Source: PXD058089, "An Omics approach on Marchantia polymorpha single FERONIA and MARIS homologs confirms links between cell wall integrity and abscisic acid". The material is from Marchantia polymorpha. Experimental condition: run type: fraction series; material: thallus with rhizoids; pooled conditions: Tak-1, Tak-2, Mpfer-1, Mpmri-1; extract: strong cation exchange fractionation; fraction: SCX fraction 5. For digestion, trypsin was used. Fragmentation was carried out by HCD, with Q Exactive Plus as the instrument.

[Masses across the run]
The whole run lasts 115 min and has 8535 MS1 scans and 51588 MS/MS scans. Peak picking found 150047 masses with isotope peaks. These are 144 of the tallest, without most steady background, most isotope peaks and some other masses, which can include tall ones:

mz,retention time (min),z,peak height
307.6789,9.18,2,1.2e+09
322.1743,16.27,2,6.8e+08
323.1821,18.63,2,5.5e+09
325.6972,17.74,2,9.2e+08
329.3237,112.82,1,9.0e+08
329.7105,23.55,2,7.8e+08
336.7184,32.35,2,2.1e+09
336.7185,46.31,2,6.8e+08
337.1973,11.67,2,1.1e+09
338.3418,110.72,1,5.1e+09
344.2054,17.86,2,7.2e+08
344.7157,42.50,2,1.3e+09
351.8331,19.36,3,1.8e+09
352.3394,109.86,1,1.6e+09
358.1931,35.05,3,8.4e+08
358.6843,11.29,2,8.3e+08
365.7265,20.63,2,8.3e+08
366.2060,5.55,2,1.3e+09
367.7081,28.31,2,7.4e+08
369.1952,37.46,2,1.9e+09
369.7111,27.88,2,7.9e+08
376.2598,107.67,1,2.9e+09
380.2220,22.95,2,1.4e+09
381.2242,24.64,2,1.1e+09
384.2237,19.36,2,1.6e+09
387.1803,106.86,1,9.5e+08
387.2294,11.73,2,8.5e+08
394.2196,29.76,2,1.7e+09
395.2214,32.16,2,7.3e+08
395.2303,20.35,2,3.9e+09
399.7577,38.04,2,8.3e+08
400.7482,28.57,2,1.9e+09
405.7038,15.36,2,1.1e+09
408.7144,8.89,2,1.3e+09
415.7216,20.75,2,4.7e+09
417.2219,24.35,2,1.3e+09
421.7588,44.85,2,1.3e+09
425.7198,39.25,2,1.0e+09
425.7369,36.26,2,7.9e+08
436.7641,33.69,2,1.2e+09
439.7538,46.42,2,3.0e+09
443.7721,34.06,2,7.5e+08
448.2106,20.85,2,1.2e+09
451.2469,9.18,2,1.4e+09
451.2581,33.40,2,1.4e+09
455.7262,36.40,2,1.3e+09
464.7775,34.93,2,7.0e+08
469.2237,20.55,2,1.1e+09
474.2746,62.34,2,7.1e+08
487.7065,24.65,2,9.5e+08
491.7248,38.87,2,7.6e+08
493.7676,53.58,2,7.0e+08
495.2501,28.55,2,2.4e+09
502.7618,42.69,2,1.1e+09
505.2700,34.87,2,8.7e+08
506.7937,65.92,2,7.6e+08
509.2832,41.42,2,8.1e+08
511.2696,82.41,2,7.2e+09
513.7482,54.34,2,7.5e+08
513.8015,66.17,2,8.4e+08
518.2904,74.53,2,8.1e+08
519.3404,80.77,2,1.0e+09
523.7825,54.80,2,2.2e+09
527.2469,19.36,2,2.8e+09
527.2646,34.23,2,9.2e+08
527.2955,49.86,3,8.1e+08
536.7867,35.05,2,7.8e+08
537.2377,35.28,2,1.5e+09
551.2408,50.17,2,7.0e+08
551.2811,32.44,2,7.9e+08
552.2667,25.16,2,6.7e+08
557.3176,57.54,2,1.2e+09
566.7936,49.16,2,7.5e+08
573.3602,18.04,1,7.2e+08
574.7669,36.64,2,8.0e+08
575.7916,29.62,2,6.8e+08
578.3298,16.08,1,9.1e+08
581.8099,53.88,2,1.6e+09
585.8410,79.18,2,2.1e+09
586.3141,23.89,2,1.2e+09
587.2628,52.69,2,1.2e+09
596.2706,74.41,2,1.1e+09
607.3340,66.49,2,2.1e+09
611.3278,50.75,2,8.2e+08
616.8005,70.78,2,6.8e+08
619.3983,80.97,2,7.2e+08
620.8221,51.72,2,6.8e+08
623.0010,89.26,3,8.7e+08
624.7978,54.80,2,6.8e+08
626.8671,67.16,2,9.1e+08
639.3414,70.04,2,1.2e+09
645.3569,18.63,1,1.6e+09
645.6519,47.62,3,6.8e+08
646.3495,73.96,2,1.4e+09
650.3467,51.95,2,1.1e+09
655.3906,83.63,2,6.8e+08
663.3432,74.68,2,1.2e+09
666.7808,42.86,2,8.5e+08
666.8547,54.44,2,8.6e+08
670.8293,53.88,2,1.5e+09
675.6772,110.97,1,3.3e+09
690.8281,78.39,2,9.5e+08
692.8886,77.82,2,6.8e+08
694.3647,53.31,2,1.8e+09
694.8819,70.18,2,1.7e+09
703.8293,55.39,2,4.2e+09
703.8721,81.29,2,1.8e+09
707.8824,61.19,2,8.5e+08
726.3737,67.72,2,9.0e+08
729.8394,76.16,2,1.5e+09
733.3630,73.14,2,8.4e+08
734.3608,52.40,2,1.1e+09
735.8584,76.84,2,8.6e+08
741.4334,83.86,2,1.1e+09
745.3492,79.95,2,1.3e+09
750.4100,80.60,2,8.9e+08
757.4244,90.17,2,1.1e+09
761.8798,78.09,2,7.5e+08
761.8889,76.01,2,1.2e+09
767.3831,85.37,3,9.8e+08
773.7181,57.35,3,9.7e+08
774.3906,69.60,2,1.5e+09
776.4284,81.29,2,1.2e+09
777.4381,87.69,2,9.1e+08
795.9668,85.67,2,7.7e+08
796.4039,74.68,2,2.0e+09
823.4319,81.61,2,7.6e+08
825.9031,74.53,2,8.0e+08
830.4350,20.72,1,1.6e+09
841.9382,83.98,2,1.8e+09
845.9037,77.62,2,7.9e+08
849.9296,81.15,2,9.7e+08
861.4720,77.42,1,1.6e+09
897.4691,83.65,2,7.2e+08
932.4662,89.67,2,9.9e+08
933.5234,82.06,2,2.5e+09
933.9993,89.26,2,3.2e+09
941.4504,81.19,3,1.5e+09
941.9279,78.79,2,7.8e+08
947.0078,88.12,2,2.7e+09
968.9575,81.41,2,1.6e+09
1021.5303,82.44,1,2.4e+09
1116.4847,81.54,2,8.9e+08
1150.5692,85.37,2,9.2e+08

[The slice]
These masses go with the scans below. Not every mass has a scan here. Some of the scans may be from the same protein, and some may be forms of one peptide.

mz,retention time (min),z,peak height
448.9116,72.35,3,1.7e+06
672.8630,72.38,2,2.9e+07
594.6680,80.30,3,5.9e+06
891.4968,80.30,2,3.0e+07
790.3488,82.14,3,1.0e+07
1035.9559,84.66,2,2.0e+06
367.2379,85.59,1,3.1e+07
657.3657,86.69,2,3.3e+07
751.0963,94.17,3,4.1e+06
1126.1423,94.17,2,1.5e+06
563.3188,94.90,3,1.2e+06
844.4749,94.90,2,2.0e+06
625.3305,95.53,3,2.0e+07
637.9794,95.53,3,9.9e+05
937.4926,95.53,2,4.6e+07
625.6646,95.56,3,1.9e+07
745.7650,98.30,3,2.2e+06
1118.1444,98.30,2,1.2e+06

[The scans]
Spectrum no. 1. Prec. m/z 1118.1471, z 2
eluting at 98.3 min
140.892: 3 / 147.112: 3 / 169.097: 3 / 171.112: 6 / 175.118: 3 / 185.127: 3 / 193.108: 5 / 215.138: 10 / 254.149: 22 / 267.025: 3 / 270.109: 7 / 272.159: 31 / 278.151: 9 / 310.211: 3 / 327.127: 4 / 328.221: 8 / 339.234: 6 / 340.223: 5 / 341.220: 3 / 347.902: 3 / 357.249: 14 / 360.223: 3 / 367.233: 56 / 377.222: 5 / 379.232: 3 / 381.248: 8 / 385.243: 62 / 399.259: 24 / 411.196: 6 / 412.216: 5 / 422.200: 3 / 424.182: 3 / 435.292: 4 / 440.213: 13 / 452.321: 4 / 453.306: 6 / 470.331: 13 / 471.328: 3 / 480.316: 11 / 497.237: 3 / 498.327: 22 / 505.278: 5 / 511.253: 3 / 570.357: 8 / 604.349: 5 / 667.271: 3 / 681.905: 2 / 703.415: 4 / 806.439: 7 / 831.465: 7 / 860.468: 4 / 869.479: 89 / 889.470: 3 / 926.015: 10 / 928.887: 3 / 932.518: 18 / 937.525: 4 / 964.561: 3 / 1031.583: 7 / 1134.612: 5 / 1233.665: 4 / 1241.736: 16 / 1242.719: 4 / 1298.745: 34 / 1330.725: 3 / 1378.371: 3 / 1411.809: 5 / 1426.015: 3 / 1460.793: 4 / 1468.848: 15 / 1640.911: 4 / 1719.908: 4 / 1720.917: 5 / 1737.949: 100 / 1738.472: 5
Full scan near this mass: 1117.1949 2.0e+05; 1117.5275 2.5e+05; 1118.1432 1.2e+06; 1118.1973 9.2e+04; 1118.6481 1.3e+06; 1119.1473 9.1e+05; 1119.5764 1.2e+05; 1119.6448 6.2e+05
Top hit: AVTLLPGDGIGPLVTGAVVQVMK (secure)
Annotated peaks: [(1737.95, "y18"), (869.48, "y18^2+"), (385.24, "b4"), (367.23, "b4-H2O"), (1298.75, "y13"), (272.16, "b3"), (498.33, "b5"), (254.15, "b3-H2O"), (932.52, "y9"), (1241.74, "y12"), (1468.85, "y15"), (357.25, "a4"), (440.21, "internal PGDGI"), (470.33, "a5"), (480.32, "b5-H2O"), (215.14, "internal TL"), (926.02, "y19^2+"), (278.15, "y2"), (381.25, "internal LLPG"), (328.22, "internal TLL"), (806.44, "b9-H2O"), (831.47, "y8"), (270.11, "internal PGD"), (1031.58, "y10"), (171.11, "b2"), (1720.92, "y18-NH3"), (505.28, "y4"), (1411.81, "y14"), (604.35, "y5"), (377.22, "y3"), (937.53, "b10"), (1640.91, "y17"), (860.47, "y18-H2O^2+"), (327.13, "internal PGDG"), (703.42, "y6"), (147.11, "y1"), (310.21, "internal PLV")]

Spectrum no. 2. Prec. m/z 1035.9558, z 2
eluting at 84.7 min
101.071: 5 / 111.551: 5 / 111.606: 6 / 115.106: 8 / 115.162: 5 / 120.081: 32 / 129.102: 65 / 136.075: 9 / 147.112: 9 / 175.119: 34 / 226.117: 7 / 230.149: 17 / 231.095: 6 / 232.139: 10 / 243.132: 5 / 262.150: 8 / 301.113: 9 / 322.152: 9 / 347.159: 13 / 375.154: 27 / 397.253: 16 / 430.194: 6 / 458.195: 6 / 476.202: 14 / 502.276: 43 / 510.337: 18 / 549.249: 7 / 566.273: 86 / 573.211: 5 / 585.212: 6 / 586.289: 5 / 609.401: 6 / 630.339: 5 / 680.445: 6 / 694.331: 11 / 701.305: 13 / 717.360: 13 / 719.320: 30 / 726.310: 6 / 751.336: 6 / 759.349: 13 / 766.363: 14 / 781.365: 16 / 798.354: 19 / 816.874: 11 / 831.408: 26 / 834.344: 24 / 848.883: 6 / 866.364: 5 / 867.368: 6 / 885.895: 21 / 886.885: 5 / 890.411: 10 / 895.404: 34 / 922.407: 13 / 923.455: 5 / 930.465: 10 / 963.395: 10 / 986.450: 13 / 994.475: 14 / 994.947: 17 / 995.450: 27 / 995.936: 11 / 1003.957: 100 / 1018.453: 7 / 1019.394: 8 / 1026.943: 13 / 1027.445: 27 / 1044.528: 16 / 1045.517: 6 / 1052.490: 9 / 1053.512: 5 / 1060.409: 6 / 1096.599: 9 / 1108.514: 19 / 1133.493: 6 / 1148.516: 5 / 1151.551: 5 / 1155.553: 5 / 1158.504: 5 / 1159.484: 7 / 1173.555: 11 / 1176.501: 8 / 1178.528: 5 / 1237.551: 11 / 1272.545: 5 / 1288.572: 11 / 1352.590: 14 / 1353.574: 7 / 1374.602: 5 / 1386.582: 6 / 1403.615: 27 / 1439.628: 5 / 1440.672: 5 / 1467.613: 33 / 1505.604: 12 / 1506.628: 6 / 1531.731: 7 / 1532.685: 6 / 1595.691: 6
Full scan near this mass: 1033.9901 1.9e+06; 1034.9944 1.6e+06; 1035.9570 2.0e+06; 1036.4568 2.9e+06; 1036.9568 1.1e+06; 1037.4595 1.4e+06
Top hit: no reliable match

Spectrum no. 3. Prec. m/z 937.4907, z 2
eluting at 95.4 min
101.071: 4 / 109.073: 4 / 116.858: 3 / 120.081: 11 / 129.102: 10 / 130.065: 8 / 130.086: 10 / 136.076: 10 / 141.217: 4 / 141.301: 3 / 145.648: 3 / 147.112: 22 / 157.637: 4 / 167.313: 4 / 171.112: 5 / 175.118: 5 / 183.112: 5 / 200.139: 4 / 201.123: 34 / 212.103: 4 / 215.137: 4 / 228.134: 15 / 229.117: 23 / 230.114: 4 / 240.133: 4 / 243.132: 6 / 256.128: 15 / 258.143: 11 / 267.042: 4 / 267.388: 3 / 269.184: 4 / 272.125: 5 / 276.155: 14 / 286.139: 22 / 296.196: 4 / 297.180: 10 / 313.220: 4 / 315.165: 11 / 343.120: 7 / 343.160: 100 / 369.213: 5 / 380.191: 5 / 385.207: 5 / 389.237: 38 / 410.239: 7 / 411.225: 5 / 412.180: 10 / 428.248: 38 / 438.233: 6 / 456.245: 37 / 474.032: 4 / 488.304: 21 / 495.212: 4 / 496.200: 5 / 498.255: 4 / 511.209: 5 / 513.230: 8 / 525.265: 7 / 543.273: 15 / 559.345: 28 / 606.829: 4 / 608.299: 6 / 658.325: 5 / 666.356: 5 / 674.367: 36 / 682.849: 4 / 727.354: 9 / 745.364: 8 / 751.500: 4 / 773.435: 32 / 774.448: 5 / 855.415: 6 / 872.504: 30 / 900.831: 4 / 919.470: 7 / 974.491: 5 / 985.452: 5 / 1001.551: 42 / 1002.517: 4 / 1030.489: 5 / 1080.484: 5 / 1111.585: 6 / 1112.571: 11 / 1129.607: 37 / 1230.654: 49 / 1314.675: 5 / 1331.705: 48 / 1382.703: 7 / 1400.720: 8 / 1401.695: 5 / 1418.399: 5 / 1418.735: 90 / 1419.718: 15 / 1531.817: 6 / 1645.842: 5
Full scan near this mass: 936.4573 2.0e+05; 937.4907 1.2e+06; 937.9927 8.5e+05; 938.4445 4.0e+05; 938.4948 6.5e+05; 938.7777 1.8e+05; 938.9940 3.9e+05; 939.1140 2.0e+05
Top hit: DLGGLSTTQEVVDAVLEK (secure)
Annotated peaks: [(343.16, "b4"), (1418.74, "y13"), (1230.65, "y11"), (1331.71, "y12"), (1001.55, "y9"), (428.25, "a5"), (389.24, "y3"), (456.25, "b5"), (1129.61, "y10"), (674.37, "y6"), (201.12, "a2"), (773.44, "y7"), (872.50, "y8"), (559.35, "y5"), (229.12, "b2"), (286.14, "b3"), (147.11, "y1"), (488.30, "y4"), (543.27, "b6"), (228.13, "internal LGG"), (276.16, "y2"), (258.14, "a3"), (315.17, "a4"), (1112.57, "y10-NH3"), (129.10, "y1-H2O"), (130.09, "y1-NH3"), (727.35, "b8-H2O"), (745.36, "b8"), (1400.72, "y13-H2O"), (525.27, "b6-H2O"), (1531.82, "y14"), (855.42, "b9-H2O"), (438.23, "b5-H2O"), (1111.59, "y10-H2O"), (243.13, "internal LE"), (666.36, "y12^2+"), (1401.70, "y13-NH3"), (985.45, "b10-NH3"), (1645.84, "y16"), (385.21, "internal VVDA"), (171.11, "internal LG"), (1314.68, "y12-NH3"), (101.07, "Q immonium"), (230.11, "internal TQ"), (606.83, "y11-H2O^2+"), (215.14, "internal LE-CO"), (212.10, "internal TQ-H2O")]

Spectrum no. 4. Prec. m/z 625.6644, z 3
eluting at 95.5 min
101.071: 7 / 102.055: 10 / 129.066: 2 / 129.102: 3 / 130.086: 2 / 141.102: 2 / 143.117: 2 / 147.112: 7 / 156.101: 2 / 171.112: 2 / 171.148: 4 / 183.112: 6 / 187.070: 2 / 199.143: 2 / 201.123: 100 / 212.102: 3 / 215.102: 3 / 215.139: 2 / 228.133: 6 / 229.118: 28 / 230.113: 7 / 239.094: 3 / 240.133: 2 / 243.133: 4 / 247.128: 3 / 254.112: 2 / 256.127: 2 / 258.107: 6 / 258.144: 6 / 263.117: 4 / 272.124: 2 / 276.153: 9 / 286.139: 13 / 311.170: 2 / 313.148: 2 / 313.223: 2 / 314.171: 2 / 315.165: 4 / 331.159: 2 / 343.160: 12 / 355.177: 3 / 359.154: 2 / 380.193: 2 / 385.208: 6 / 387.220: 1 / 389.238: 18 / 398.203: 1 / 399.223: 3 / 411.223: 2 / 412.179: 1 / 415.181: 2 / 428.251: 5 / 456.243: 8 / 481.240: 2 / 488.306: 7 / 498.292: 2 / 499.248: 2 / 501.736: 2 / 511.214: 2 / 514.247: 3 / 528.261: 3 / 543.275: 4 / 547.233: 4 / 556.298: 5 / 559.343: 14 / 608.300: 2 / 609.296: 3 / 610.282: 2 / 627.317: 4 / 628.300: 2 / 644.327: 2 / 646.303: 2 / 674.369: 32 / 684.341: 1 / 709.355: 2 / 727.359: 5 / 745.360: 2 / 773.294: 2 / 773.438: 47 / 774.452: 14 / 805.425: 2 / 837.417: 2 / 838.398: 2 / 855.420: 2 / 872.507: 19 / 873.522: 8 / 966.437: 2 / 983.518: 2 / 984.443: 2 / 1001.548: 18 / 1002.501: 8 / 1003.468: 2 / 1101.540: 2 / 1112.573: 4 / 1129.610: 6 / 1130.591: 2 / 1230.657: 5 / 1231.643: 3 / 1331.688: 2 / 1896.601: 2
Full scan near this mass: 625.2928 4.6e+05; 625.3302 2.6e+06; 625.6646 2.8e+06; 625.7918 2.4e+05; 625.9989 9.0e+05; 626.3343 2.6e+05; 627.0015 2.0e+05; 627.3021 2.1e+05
Top hit: DLGGLSTTQEVVDAVLEK picked at isotope +1 (secure)
Annotated peaks: [(201.12, "a2"), (773.44, "y7"), (674.37, "y6"), (229.12, "b2"), (872.51, "y8"), (1001.55, "y9"), (389.24, "y3"), (559.34, "y5"), (286.14, "b3"), (343.16, "b4"), (102.06, "E immonium"), (276.15, "y2"), (456.24, "b5"), (488.31, "y4"), (147.11, "y1"), (101.07, "Q immonium"), (230.11, "internal TQ"), (258.14, "a3"), (385.21, "internal VVDA"), (228.13, "internal LGG"), (258.11, "internal QE"), (1129.61, "y10"), (556.30, "y10-H2O^2+"), (1230.66, "y11"), (428.25, "a5"), (727.36, "b8-H2O"), (315.17, "a4"), (171.15, "internal VV-CO"), (543.28, "b6"), (1112.57, "y10-NH3"), (243.13, "internal LE"), (129.10, "y1-H2O"), (215.10, "internal VD"), (399.22, "internal DAVL"), (212.10, "internal TQ-H2O"), (855.42, "b9-H2O"), (130.09, "y1-NH3"), (359.15, "internal TQE"), (143.12, "internal LG-CO"), (1101.54, "b11"), (314.17, "internal VVD"), (215.14, "internal LE-CO"), (187.07, "internal DA"), (171.11, "internal LG"), (199.14, "internal VV"), (644.33, "b7"), (331.16, "internal TTQ"), (313.15, "internal TTQ-H2O"), (387.22, "y7^2+")]

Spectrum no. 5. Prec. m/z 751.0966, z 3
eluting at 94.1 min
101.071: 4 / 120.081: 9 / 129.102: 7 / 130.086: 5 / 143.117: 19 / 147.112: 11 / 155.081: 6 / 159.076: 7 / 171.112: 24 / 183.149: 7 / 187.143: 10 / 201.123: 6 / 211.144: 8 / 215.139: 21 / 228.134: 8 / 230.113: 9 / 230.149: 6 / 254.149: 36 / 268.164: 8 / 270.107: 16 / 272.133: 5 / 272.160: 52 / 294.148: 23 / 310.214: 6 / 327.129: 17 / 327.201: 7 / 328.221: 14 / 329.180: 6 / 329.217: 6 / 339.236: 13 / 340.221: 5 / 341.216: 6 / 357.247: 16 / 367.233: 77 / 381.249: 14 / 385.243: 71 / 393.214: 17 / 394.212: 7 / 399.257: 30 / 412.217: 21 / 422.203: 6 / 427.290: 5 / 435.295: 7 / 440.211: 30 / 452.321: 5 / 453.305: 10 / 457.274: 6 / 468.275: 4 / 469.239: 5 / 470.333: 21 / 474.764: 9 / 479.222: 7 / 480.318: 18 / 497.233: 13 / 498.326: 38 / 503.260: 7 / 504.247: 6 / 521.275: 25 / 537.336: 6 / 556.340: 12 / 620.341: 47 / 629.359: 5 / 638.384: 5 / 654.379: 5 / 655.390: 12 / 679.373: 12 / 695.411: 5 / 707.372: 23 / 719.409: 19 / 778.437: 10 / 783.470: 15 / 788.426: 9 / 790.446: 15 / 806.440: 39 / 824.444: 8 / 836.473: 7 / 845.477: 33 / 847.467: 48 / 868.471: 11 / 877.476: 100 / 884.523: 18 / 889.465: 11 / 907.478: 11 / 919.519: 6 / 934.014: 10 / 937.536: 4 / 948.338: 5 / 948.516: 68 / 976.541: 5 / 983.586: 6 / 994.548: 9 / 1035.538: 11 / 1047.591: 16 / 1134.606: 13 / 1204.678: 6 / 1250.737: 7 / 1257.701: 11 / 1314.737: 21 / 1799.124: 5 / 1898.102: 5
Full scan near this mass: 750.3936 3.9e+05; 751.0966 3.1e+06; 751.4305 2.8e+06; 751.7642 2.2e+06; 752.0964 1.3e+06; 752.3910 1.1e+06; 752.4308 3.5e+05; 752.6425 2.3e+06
Compared with scan 1, the neutral mass is about 15.99 Da heavier. Recurring here: that scan's b2, b3, b4, b5, b10 and y1. Shifted by that mass: that scan's y2 to 294.15, y3 to 393.21, y4 to 521.28, y5 to 620.34, y6 to 719.41.
Top hit: AVTLLPGDGIGPLVTGAVVQVM(ox)K (secure)
Annotated peaks: [(877.48, "y18^2+"), (367.23, "b4-H2O"), (385.24, "b4"), (948.52, "y9"), (272.16, "b3"), (847.47, "y8"), (620.34, "y5"), (806.44, "b9-H2O"), (498.33, "b5"), (254.15, "b3-H2O"), (845.48, "y18-CH4SO^2+"), (440.21, "internal PGDGI"), (521.28, "y4"), (171.11, "b2"), (294.15, "y2"), (215.14, "internal TL"), (1314.74, "y13"), (470.33, "a5"), (143.12, "a2"), (719.41, "y6"), (480.32, "b5-H2O"), (884.52, "y9-CH4SO"), (327.13, "internal PGDG"), (393.21, "y3"), (270.11, "internal PGD"), (357.25, "a4"), (1047.59, "y10"), (783.47, "y8-CH4SO"), (790.45, "y7"), (328.22, "internal TLL"), (381.25, "internal LLPG"), (497.23, "internal PGDGIG"), (556.34, "y5-CH4SO"), (868.47, "y18-H2O^2+"), (147.11, "y1"), (187.14, "internal TL-CO"), (934.01, "y19^2+"), (230.11, "internal TGA"), (994.55, "b11"), (474.76, "y9^2+"), (228.13, "internal VQ"), (824.44, "b9"), (268.16, "internal LPG"), (211.14, "internal LP"), (159.08, "internal TG"), (129.10, "y1-H2O"), (327.20, "internal VVQ"), (1250.74, "y13-CH4SO"), (183.15, "internal LP-CO"), (503.26, "y4-H2O"), (504.25, "y4-NH3"), (983.59, "y10-CH4SO"), (201.12, "internal VT"), (155.08, "internal PG"), (329.22, "y3-CH4SO"), (1204.68, "b13"), (230.15, "y2-CH4SO"), (310.21, "internal PLV"), (457.27, "y4-CH4SO"), (329.18, "internal VTGA"), (919.52, "b10-H2O"), (629.36, "y12^2+"), (976.54, "b11-H2O"), (427.29, "internal VTLL"), (130.09, "y1-NH3"), (937.54, "b10"), (101.07, "Q immonium")]

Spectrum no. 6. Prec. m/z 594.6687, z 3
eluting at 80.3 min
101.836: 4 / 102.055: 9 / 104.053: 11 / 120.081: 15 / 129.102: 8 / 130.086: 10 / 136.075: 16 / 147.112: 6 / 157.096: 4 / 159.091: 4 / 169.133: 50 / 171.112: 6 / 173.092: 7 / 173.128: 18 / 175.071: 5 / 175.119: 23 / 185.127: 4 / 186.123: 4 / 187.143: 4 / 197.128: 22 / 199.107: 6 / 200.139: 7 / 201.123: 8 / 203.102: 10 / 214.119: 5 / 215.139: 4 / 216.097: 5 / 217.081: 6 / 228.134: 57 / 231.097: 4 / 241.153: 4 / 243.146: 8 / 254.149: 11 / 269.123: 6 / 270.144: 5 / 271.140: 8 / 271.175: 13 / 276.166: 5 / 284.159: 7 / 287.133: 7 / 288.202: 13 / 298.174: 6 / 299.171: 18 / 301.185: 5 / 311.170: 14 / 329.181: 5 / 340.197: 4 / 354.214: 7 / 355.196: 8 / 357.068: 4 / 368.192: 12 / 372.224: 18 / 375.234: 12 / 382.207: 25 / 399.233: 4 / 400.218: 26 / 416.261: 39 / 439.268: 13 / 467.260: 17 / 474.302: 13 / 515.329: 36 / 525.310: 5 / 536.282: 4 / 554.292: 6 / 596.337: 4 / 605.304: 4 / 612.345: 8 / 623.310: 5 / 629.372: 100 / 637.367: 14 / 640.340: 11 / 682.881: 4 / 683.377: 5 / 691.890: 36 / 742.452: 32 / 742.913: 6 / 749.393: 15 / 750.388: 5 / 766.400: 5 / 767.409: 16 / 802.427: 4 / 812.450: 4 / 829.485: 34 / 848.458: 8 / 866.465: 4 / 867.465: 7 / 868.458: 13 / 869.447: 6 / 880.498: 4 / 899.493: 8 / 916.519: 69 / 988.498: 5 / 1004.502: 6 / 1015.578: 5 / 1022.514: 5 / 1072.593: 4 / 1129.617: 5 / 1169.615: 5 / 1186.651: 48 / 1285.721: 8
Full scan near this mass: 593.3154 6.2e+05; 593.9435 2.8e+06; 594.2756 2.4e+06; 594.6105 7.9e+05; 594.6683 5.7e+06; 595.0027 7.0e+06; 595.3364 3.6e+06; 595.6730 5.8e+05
Top hit: GGLATPVGGGVSSLNVQLR (secure)
Annotated peaks: [(629.37, "y5"), (916.52, "y8"), (228.13, "b3"), (169.13, "internal PV-CO"), (1186.65, "y12"), (416.26, "y3"), (515.33, "y4"), (691.89, "y14^2+"), (829.49, "y7"), (742.45, "y6"), (400.22, "b5"), (382.21, "b5-H2O"), (175.12, "y1"), (197.13, "internal PV"), (173.13, "internal SL-CO"), (299.17, "b4"), (372.22, "a5"), (467.26, "internal PVGGGV"), (767.41, "b10"), (749.39, "b10-H2O"), (311.17, "internal PVGG"), (288.20, "y2"), (271.18, "y2-NH3"), (368.19, "internal PVGGG"), (254.15, "internal PVG"), (355.20, "internal TPVG"), (1285.72, "y13"), (899.49, "y8-NH3"), (129.10, "internal VG-CO"), (201.12, "internal SL"), (848.46, "b11-H2O"), (271.14, "internal VGGG"), (612.35, "y5-NH3"), (173.09, "internal AT"), (200.14, "a3"), (298.17, "internal TPV"), (171.11, "internal GL"), (199.11, "internal TP"), (270.14, "internal ATP"), (214.12, "internal NV"), (683.38, "y14-NH3^2+"), (1169.62, "y12-NH3"), (175.07, "internal SS"), (1015.58, "y9"), (596.34, "b7"), (866.47, "b11"), (186.12, "internal NV-CO"), (157.10, "internal VG"), (399.23, "y3-NH3"), (185.13, "internal LA"), (682.88, "y14-H2O^2+")]

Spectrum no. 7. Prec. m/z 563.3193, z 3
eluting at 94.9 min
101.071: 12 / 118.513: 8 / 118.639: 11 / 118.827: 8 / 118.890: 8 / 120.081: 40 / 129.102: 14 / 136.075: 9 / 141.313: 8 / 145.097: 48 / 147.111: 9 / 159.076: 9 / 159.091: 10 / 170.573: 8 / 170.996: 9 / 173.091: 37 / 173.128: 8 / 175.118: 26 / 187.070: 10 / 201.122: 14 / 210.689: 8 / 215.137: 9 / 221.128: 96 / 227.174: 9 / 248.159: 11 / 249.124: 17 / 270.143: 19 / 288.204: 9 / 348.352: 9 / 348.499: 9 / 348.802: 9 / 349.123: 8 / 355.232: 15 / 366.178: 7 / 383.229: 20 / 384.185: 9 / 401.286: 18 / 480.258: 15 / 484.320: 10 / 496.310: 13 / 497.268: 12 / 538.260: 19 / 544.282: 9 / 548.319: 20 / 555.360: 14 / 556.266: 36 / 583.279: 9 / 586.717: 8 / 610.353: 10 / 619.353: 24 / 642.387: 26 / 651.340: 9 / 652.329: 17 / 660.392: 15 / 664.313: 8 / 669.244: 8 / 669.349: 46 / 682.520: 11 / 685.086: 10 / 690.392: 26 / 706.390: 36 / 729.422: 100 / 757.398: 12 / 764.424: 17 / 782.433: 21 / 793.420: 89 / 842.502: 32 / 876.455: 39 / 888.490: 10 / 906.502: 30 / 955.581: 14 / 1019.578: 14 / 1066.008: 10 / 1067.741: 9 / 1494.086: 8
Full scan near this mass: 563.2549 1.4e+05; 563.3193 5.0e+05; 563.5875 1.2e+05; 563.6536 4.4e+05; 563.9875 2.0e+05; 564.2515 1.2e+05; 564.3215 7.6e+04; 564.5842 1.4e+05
Top hit: TANPTAILLSSAM(ox)LLR (secure)
Annotated peaks: [(729.42, "y7-CH4SO"), (793.42, "y7"), (145.10, "a2"), (669.35, "b7"), (173.09, "b2"), (706.39, "y6"), (556.27, "b6"), (842.50, "y8-CH4SO"), (906.50, "y8"), (642.39, "y6-CH4SO"), (175.12, "y1"), (619.35, "y5"), (782.43, "b8"), (548.32, "y4"), (383.23, "internal PTAI"), (270.14, "internal PTA"), (538.26, "b6-H2O"), (401.29, "y3"), (652.33, "b7-NH3"), (764.42, "b8-H2O"), (1019.58, "y9"), (955.58, "y9-CH4SO"), (555.36, "y5-CH4SO"), (496.31, "internal PTAIL"), (888.49, "y8-H2O"), (484.32, "y4-CH4SO"), (288.20, "y2"), (384.19, "b4"), (651.34, "b7-H2O"), (366.18, "b4-H2O")]

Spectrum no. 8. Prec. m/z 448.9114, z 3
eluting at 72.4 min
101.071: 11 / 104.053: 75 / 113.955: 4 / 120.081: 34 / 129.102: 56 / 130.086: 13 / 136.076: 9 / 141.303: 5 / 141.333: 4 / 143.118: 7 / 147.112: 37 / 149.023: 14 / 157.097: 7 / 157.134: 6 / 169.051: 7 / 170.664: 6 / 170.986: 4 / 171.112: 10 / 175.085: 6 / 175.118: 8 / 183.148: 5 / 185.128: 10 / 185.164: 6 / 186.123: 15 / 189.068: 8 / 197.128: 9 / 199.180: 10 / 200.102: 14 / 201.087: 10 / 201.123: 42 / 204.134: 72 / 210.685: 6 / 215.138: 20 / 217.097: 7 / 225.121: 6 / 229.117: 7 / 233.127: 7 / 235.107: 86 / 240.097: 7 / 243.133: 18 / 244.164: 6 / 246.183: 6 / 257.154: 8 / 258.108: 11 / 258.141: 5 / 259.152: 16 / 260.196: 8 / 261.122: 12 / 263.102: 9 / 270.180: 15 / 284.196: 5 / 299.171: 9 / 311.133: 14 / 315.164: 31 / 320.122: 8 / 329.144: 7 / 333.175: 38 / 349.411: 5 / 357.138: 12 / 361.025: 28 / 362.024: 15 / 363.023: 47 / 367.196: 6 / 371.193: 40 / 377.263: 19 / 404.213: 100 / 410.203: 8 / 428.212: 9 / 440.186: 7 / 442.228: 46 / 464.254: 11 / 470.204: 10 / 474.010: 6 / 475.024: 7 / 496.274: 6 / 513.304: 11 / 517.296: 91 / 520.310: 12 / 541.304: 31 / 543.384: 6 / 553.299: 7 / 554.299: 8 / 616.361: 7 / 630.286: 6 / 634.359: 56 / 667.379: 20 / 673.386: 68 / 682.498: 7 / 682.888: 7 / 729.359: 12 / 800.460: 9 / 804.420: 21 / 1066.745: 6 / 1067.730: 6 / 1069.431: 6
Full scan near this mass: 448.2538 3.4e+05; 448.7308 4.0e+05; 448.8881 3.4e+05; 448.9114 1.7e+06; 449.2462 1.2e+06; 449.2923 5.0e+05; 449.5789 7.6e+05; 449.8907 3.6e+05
Top hit: LEQAVMGVIAEGK (secure)
Annotated peaks: [(404.21, "y4"), (517.30, "y5"), (104.05, "M immonium"), (204.13, "y2"), (673.39, "y7"), (129.10, "y1-H2O"), (442.23, "b4"), (371.19, "b3"), (333.18, "y3"), (147.11, "y1"), (315.16, "y3-H2O"), (804.42, "y8"), (215.14, "a2"), (243.13, "b2"), (259.15, "y5^2+"), (186.12, "y2-H2O"), (270.18, "internal GVI"), (311.13, "internal EQA-H2O"), (200.10, "internal QA"), (130.09, "y1-NH3"), (729.36, "b7"), (101.07, "Q immonium"), (258.11, "internal EQ"), (185.13, "internal IA"), (171.11, "internal AV"), (201.09, "internal AE"), (428.21, "internal EQAV"), (299.17, "internal QAV"), (189.07, "internal MG"), (240.10, "internal EQ-H2O"), (143.12, "internal AV-CO"), (616.36, "y6"), (329.14, "internal EQA"), (157.10, "internal GV"), (225.12, "b2-H2O"), (157.13, "internal IA-CO"), (284.20, "internal VIA")]

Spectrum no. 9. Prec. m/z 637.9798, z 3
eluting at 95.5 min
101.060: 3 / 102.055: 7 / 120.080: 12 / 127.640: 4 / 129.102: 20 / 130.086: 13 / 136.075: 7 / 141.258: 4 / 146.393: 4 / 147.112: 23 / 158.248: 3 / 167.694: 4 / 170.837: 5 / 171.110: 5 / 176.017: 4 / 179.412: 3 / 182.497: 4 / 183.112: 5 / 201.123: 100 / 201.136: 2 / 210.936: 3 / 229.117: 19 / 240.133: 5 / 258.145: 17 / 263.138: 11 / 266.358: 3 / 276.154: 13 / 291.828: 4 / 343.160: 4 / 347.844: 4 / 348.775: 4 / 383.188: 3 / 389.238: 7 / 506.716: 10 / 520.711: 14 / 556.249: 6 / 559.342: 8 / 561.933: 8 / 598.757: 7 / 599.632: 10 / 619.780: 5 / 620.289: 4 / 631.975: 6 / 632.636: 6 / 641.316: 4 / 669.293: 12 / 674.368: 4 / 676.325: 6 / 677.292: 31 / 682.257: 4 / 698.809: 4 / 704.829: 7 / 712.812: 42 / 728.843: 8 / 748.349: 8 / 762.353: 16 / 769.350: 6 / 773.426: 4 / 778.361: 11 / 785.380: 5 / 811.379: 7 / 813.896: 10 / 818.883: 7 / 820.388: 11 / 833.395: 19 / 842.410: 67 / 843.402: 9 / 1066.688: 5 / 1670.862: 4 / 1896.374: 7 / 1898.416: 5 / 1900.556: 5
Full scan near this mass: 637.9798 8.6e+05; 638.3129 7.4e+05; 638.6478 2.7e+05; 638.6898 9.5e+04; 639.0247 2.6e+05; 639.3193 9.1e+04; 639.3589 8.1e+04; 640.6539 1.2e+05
Compared with scan 3, the neutral mass is about 37.95 Da heavier. The peaks in common include scan 3's b2, b4, y1, y2, y3, y5 and y6.
Top hit: DLGGLSTTQEVVDAVLEK + a calcium ion in place of two protons (+37.947 Da) (site open) (probable)
Annotated peaks: [(201.12, "a2"), (842.41, "y16^2+"), (147.11, "y1"), (129.10, "y1-H2O"), (229.12, "b2"), (833.40, "y16-H2O^2+"), (258.15, "a3"), (130.09, "y1-NH3"), (276.15, "y2"), (813.90, "y15^2+"), (599.63, "y17^3+"), (728.84, "y13^2+"), (559.34, "y5"), (389.24, "y3"), (102.06, "E immonium"), (631.98, "parent-H2O^3+"), (676.33, "y12-H2O^2+"), (785.38, "y14^2+"), (171.11, "internal LG"), (674.37, "y6"), (343.16, "b4")]

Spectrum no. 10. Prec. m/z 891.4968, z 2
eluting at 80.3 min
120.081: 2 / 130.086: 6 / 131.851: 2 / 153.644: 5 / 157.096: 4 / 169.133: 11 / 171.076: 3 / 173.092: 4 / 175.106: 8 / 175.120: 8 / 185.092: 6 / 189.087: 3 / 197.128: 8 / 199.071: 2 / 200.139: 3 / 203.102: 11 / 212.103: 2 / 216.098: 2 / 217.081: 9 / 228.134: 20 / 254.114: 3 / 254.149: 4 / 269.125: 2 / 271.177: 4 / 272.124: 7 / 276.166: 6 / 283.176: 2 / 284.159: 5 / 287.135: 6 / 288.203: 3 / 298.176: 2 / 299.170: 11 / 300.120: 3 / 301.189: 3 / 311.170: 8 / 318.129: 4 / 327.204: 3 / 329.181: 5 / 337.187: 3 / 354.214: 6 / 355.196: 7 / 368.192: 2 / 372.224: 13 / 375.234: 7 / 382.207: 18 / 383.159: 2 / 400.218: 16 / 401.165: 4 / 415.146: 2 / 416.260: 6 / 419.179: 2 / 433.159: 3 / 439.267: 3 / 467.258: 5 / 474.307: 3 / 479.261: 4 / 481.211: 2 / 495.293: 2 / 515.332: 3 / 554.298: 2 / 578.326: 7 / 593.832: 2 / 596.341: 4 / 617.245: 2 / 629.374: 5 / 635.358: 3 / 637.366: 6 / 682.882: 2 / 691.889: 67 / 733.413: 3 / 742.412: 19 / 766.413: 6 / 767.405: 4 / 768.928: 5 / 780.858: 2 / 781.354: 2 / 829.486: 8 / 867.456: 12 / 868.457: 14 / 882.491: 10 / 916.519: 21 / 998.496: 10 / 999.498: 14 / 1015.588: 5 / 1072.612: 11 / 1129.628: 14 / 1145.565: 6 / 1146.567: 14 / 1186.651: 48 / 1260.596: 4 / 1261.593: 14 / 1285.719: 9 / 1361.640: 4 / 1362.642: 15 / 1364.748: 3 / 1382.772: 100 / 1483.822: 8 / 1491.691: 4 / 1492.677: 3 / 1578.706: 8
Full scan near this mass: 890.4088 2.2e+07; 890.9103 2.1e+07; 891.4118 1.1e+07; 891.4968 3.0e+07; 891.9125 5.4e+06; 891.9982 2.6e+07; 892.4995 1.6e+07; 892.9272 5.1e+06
Same neutral mass as scan 6, in a different charge state and at about the same time. Shared peaks include scan 6's y4, y5, y7, y8, y9, y12, y13 and y14^2+.
Top hit: GGLATPVGGGVSSLNVQLR (secure)
Annotated peaks: [(1382.77, "y14"), (691.89, "y14^2+"), (1186.65, "y12"), (916.52, "y8"), (228.13, "b3"), (742.41, "y15^2+"), (382.21, "b5-H2O"), (400.22, "b5"), (1129.63, "y11"), (372.22, "a5"), (299.17, "b4"), (1072.61, "y10"), (169.13, "internal PV-CO"), (882.49, "parent-H2O^2+"), (1285.72, "y13"), (1483.82, "y15"), (311.17, "internal PVGG"), (829.49, "y7"), (197.13, "internal PV"), (175.12, "y1"), (355.20, "internal TPVG"), (578.33, "b7-H2O"), (416.26, "y3"), (1015.59, "y9"), (467.26, "internal PVGGGV"), (629.37, "y5"), (768.93, "y16-H2O^2+"), (254.15, "internal PVG"), (767.41, "b10"), (596.34, "b7"), (173.09, "internal AT"), (271.18, "y2-NH3"), (479.26, "b6-H2O"), (157.10, "internal VG"), (515.33, "y4"), (733.41, "y15-H2O^2+"), (200.14, "a3"), (288.20, "y2"), (1364.75, "y14-H2O"), (327.20, "internal LNV"), (682.88, "y14-H2O^2+"), (298.18, "internal TPV"), (368.19, "internal PVGGG"), (593.83, "y12^2+")]
Likely also present: TTSETDFMTEYVVTR (2+, m/z 890.41): b2 203.10, y2 276.17, y3 375.23, b4 419.18, y5 637.37, y6 766.41, y7 867.46, y8 998.50, y9 1145.57, y10 1260.60, y11 1361.64

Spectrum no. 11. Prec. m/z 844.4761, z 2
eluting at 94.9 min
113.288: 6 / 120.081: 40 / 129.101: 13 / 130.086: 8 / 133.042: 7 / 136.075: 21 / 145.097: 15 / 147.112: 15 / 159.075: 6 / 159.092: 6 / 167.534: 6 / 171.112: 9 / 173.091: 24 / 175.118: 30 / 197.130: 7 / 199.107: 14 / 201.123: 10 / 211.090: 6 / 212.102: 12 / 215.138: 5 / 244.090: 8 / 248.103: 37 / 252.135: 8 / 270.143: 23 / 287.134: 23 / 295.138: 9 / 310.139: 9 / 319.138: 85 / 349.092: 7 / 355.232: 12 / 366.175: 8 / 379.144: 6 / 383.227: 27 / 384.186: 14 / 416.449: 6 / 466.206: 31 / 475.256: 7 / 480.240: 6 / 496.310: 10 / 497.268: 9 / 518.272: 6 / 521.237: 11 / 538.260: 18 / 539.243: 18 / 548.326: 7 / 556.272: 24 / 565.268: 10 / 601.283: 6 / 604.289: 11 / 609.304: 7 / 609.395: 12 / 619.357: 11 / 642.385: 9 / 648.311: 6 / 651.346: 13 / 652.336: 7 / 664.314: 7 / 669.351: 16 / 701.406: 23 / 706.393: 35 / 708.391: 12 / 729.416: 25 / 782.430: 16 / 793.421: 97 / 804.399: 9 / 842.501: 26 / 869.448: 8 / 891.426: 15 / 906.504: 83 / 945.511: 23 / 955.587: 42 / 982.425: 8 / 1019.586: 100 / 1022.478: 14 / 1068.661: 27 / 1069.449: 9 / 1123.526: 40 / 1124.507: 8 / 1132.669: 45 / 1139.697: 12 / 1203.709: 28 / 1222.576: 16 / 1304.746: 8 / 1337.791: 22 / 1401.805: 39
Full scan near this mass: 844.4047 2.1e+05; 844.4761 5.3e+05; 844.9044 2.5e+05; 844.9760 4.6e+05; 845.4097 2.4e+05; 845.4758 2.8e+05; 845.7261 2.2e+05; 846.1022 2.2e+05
The same neutral mass as scan 7, at another charge and at about the same time. Shared peaks include that scan's b7, b8, y1, y5, y6, y7, y8 and y9.
Top hit: TANPTAILLSSAM(ox)LLR (secure)
Annotated peaks: [(1019.59, "y9"), (793.42, "y7"), (906.50, "y8"), (1132.67, "y10"), (955.59, "y9-CH4SO"), (1401.81, "y13"), (706.39, "y6"), (175.12, "y1"), (1203.71, "y11"), (383.23, "internal PTAI"), (842.50, "y8-CH4SO"), (729.42, "y7-CH4SO"), (556.27, "b6"), (173.09, "b2"), (270.14, "internal PTA"), (701.41, "y13^2+"), (287.13, "b3"), (538.26, "b6-H2O"), (539.24, "b6-NH3"), (669.35, "b7"), (782.43, "b8"), (145.10, "a2"), (199.11, "internal PT"), (384.19, "b4"), (651.35, "b7-H2O"), (212.10, "internal NP"), (609.40, "internal PTAILL"), (619.36, "y5"), (496.31, "internal PTAIL"), (201.12, "internal LS"), (171.11, "internal PT-CO"), (642.39, "y6-CH4SO"), (366.18, "b4-H2O"), (252.14, "internal PTA-H2O"), (1304.75, "y12"), (159.08, "internal SA")]

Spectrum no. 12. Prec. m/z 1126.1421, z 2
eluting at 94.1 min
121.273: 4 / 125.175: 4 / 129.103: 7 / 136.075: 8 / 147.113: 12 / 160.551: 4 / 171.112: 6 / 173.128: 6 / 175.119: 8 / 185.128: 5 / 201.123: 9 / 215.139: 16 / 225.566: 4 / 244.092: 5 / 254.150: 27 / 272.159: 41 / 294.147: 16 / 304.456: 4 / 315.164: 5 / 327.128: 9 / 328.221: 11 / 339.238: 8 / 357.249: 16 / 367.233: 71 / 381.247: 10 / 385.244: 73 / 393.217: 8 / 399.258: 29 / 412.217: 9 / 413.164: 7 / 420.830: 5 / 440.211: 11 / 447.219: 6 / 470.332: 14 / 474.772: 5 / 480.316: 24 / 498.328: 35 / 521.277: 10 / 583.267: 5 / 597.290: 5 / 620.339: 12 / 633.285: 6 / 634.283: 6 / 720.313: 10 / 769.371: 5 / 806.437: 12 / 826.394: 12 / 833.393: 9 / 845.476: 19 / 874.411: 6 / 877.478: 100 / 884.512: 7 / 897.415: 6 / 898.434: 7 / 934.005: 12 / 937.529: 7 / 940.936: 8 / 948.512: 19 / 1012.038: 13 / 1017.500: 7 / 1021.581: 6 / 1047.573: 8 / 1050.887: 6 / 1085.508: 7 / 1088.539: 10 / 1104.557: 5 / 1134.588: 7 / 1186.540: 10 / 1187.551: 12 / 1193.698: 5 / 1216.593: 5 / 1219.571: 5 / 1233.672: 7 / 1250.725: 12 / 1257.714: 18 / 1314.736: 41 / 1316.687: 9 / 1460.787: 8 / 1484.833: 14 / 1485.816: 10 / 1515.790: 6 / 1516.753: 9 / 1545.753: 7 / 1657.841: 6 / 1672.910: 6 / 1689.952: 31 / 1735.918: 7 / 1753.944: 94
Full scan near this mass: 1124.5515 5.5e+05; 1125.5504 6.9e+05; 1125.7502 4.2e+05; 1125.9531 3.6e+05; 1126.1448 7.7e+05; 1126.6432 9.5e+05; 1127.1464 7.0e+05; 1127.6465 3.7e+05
Same neutral mass as scan 5, in a different charge state and at about the same time. Recurring here: that scan's y3, y4, y5, y9, y10, y13, y18^2+ and y19^2+.
Top hit: AVTLLPGDGIGPLVTGAVVQVM(ox)K (secure)
Annotated peaks: [(877.48, "y18^2+"), (1753.94, "y18"), (385.24, "b4"), (367.23, "b4-H2O"), (1314.74, "y13"), (272.16, "b3"), (498.33, "b5"), (1689.95, "y18-CH4SO"), (254.15, "b3-H2O"), (480.32, "b5-H2O"), (845.48, "y18-CH4SO^2+"), (948.51, "y9"), (1257.71, "y12"), (215.14, "internal TL"), (357.25, "a4"), (294.15, "y2"), (470.33, "a5"), (1484.83, "y15"), (620.34, "y5"), (806.44, "b9-H2O"), (934.01, "y19^2+"), (147.11, "y1"), (440.21, "internal PGDGI"), (328.22, "internal TLL"), (381.25, "internal LLPG"), (521.28, "y4"), (327.13, "internal PGDG"), (201.12, "internal VT"), (393.22, "y3"), (1047.57, "y10"), (129.10, "y1-H2O"), (884.51, "y9-CH4SO"), (937.53, "b10"), (1735.92, "y18-H2O"), (171.11, "b2"), (173.13, "internal VT-CO")]

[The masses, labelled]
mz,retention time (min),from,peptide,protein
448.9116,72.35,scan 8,LEQAVMGVIAEGK,Isopropylmalate dehydrogenase-like domain-containing protein (A0A176WIK8)
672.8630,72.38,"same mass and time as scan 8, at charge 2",LEQAVMGVIAEGK,Isopropylmalate dehydrogenase-like domain-containing protein (A0A176WIK8)
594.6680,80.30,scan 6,GGLATPVGGGVSSLNVQLR,Isopropylmalate dehydrogenase-like domain-containing protein (A0A176WIK8)
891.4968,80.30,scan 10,GGLATPVGGGVSSLNVQLR,Isopropylmalate dehydrogenase-like domain-containing protein (A0A176WIK8)
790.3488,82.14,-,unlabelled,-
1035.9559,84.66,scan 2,unlabelled,-
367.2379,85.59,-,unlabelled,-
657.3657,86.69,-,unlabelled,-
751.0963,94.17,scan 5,AVTLLPGDGIGPLVTGAVVQVM(ox)K,Isopropylmalate dehydrogenase-like domain-containing protein (A0A176WIK8)
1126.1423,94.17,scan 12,AVTLLPGDGIGPLVTGAVVQVM(ox)K,Isopropylmalate dehydrogenase-like domain-containing protein (A0A176WIK8)
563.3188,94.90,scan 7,TANPTAILLSSAM(ox)LLR,Isopropylmalate dehydrogenase-like domain-containing protein (A0A176WIK8)
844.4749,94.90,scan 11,TANPTAILLSSAM(ox)LLR,Isopropylmalate dehydrogenase-like domain-containing protein (A0A176WIK8)
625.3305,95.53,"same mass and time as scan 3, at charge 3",DLGGLSTTQEVVDAVLEK,Isopropylmalate dehydrogenase-like domain-containing protein (A0A176WIK8)
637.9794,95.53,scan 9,"DLGGLSTTQEVVDAVLEK, carrying a calcium ion in place of two protons (+37.947 Da) at an undetermined site",Isopropylmalate dehydrogenase-like domain-containing protein (A0A176WIK8)
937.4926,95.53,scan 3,DLGGLSTTQEVVDAVLEK,Isopropylmalate dehydrogenase-like domain-containing protein (A0A176WIK8)
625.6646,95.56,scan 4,DLGGLSTTQEVVDAVLEK picked at isotope +1,Isopropylmalate dehydrogenase-like domain-containing protein (A0A176WIK8)
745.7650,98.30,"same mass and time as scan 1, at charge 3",AVTLLPGDGIGPLVTGAVVQVMK,Isopropylmalate dehydrogenase-like domain-containing protein (A0A176WIK8)
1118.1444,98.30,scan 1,AVTLLPGDGIGPLVTGAVVQVMK,Isopropylmalate dehydrogenase-like domain-containing protein (A0A176WIK8)

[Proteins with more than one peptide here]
- Scans 1, 3, 4, 5, 6, 7, 8, 9, 10, 11 and 12: 5 peptides of Isopropylmalate dehydrogenase-like domain-containing protein (AXG93_1913s1520, A0A176WIK8). These scans cover residues 61-83, 120-138, 327-342, 353-365 and 370-387 of its 390 residues.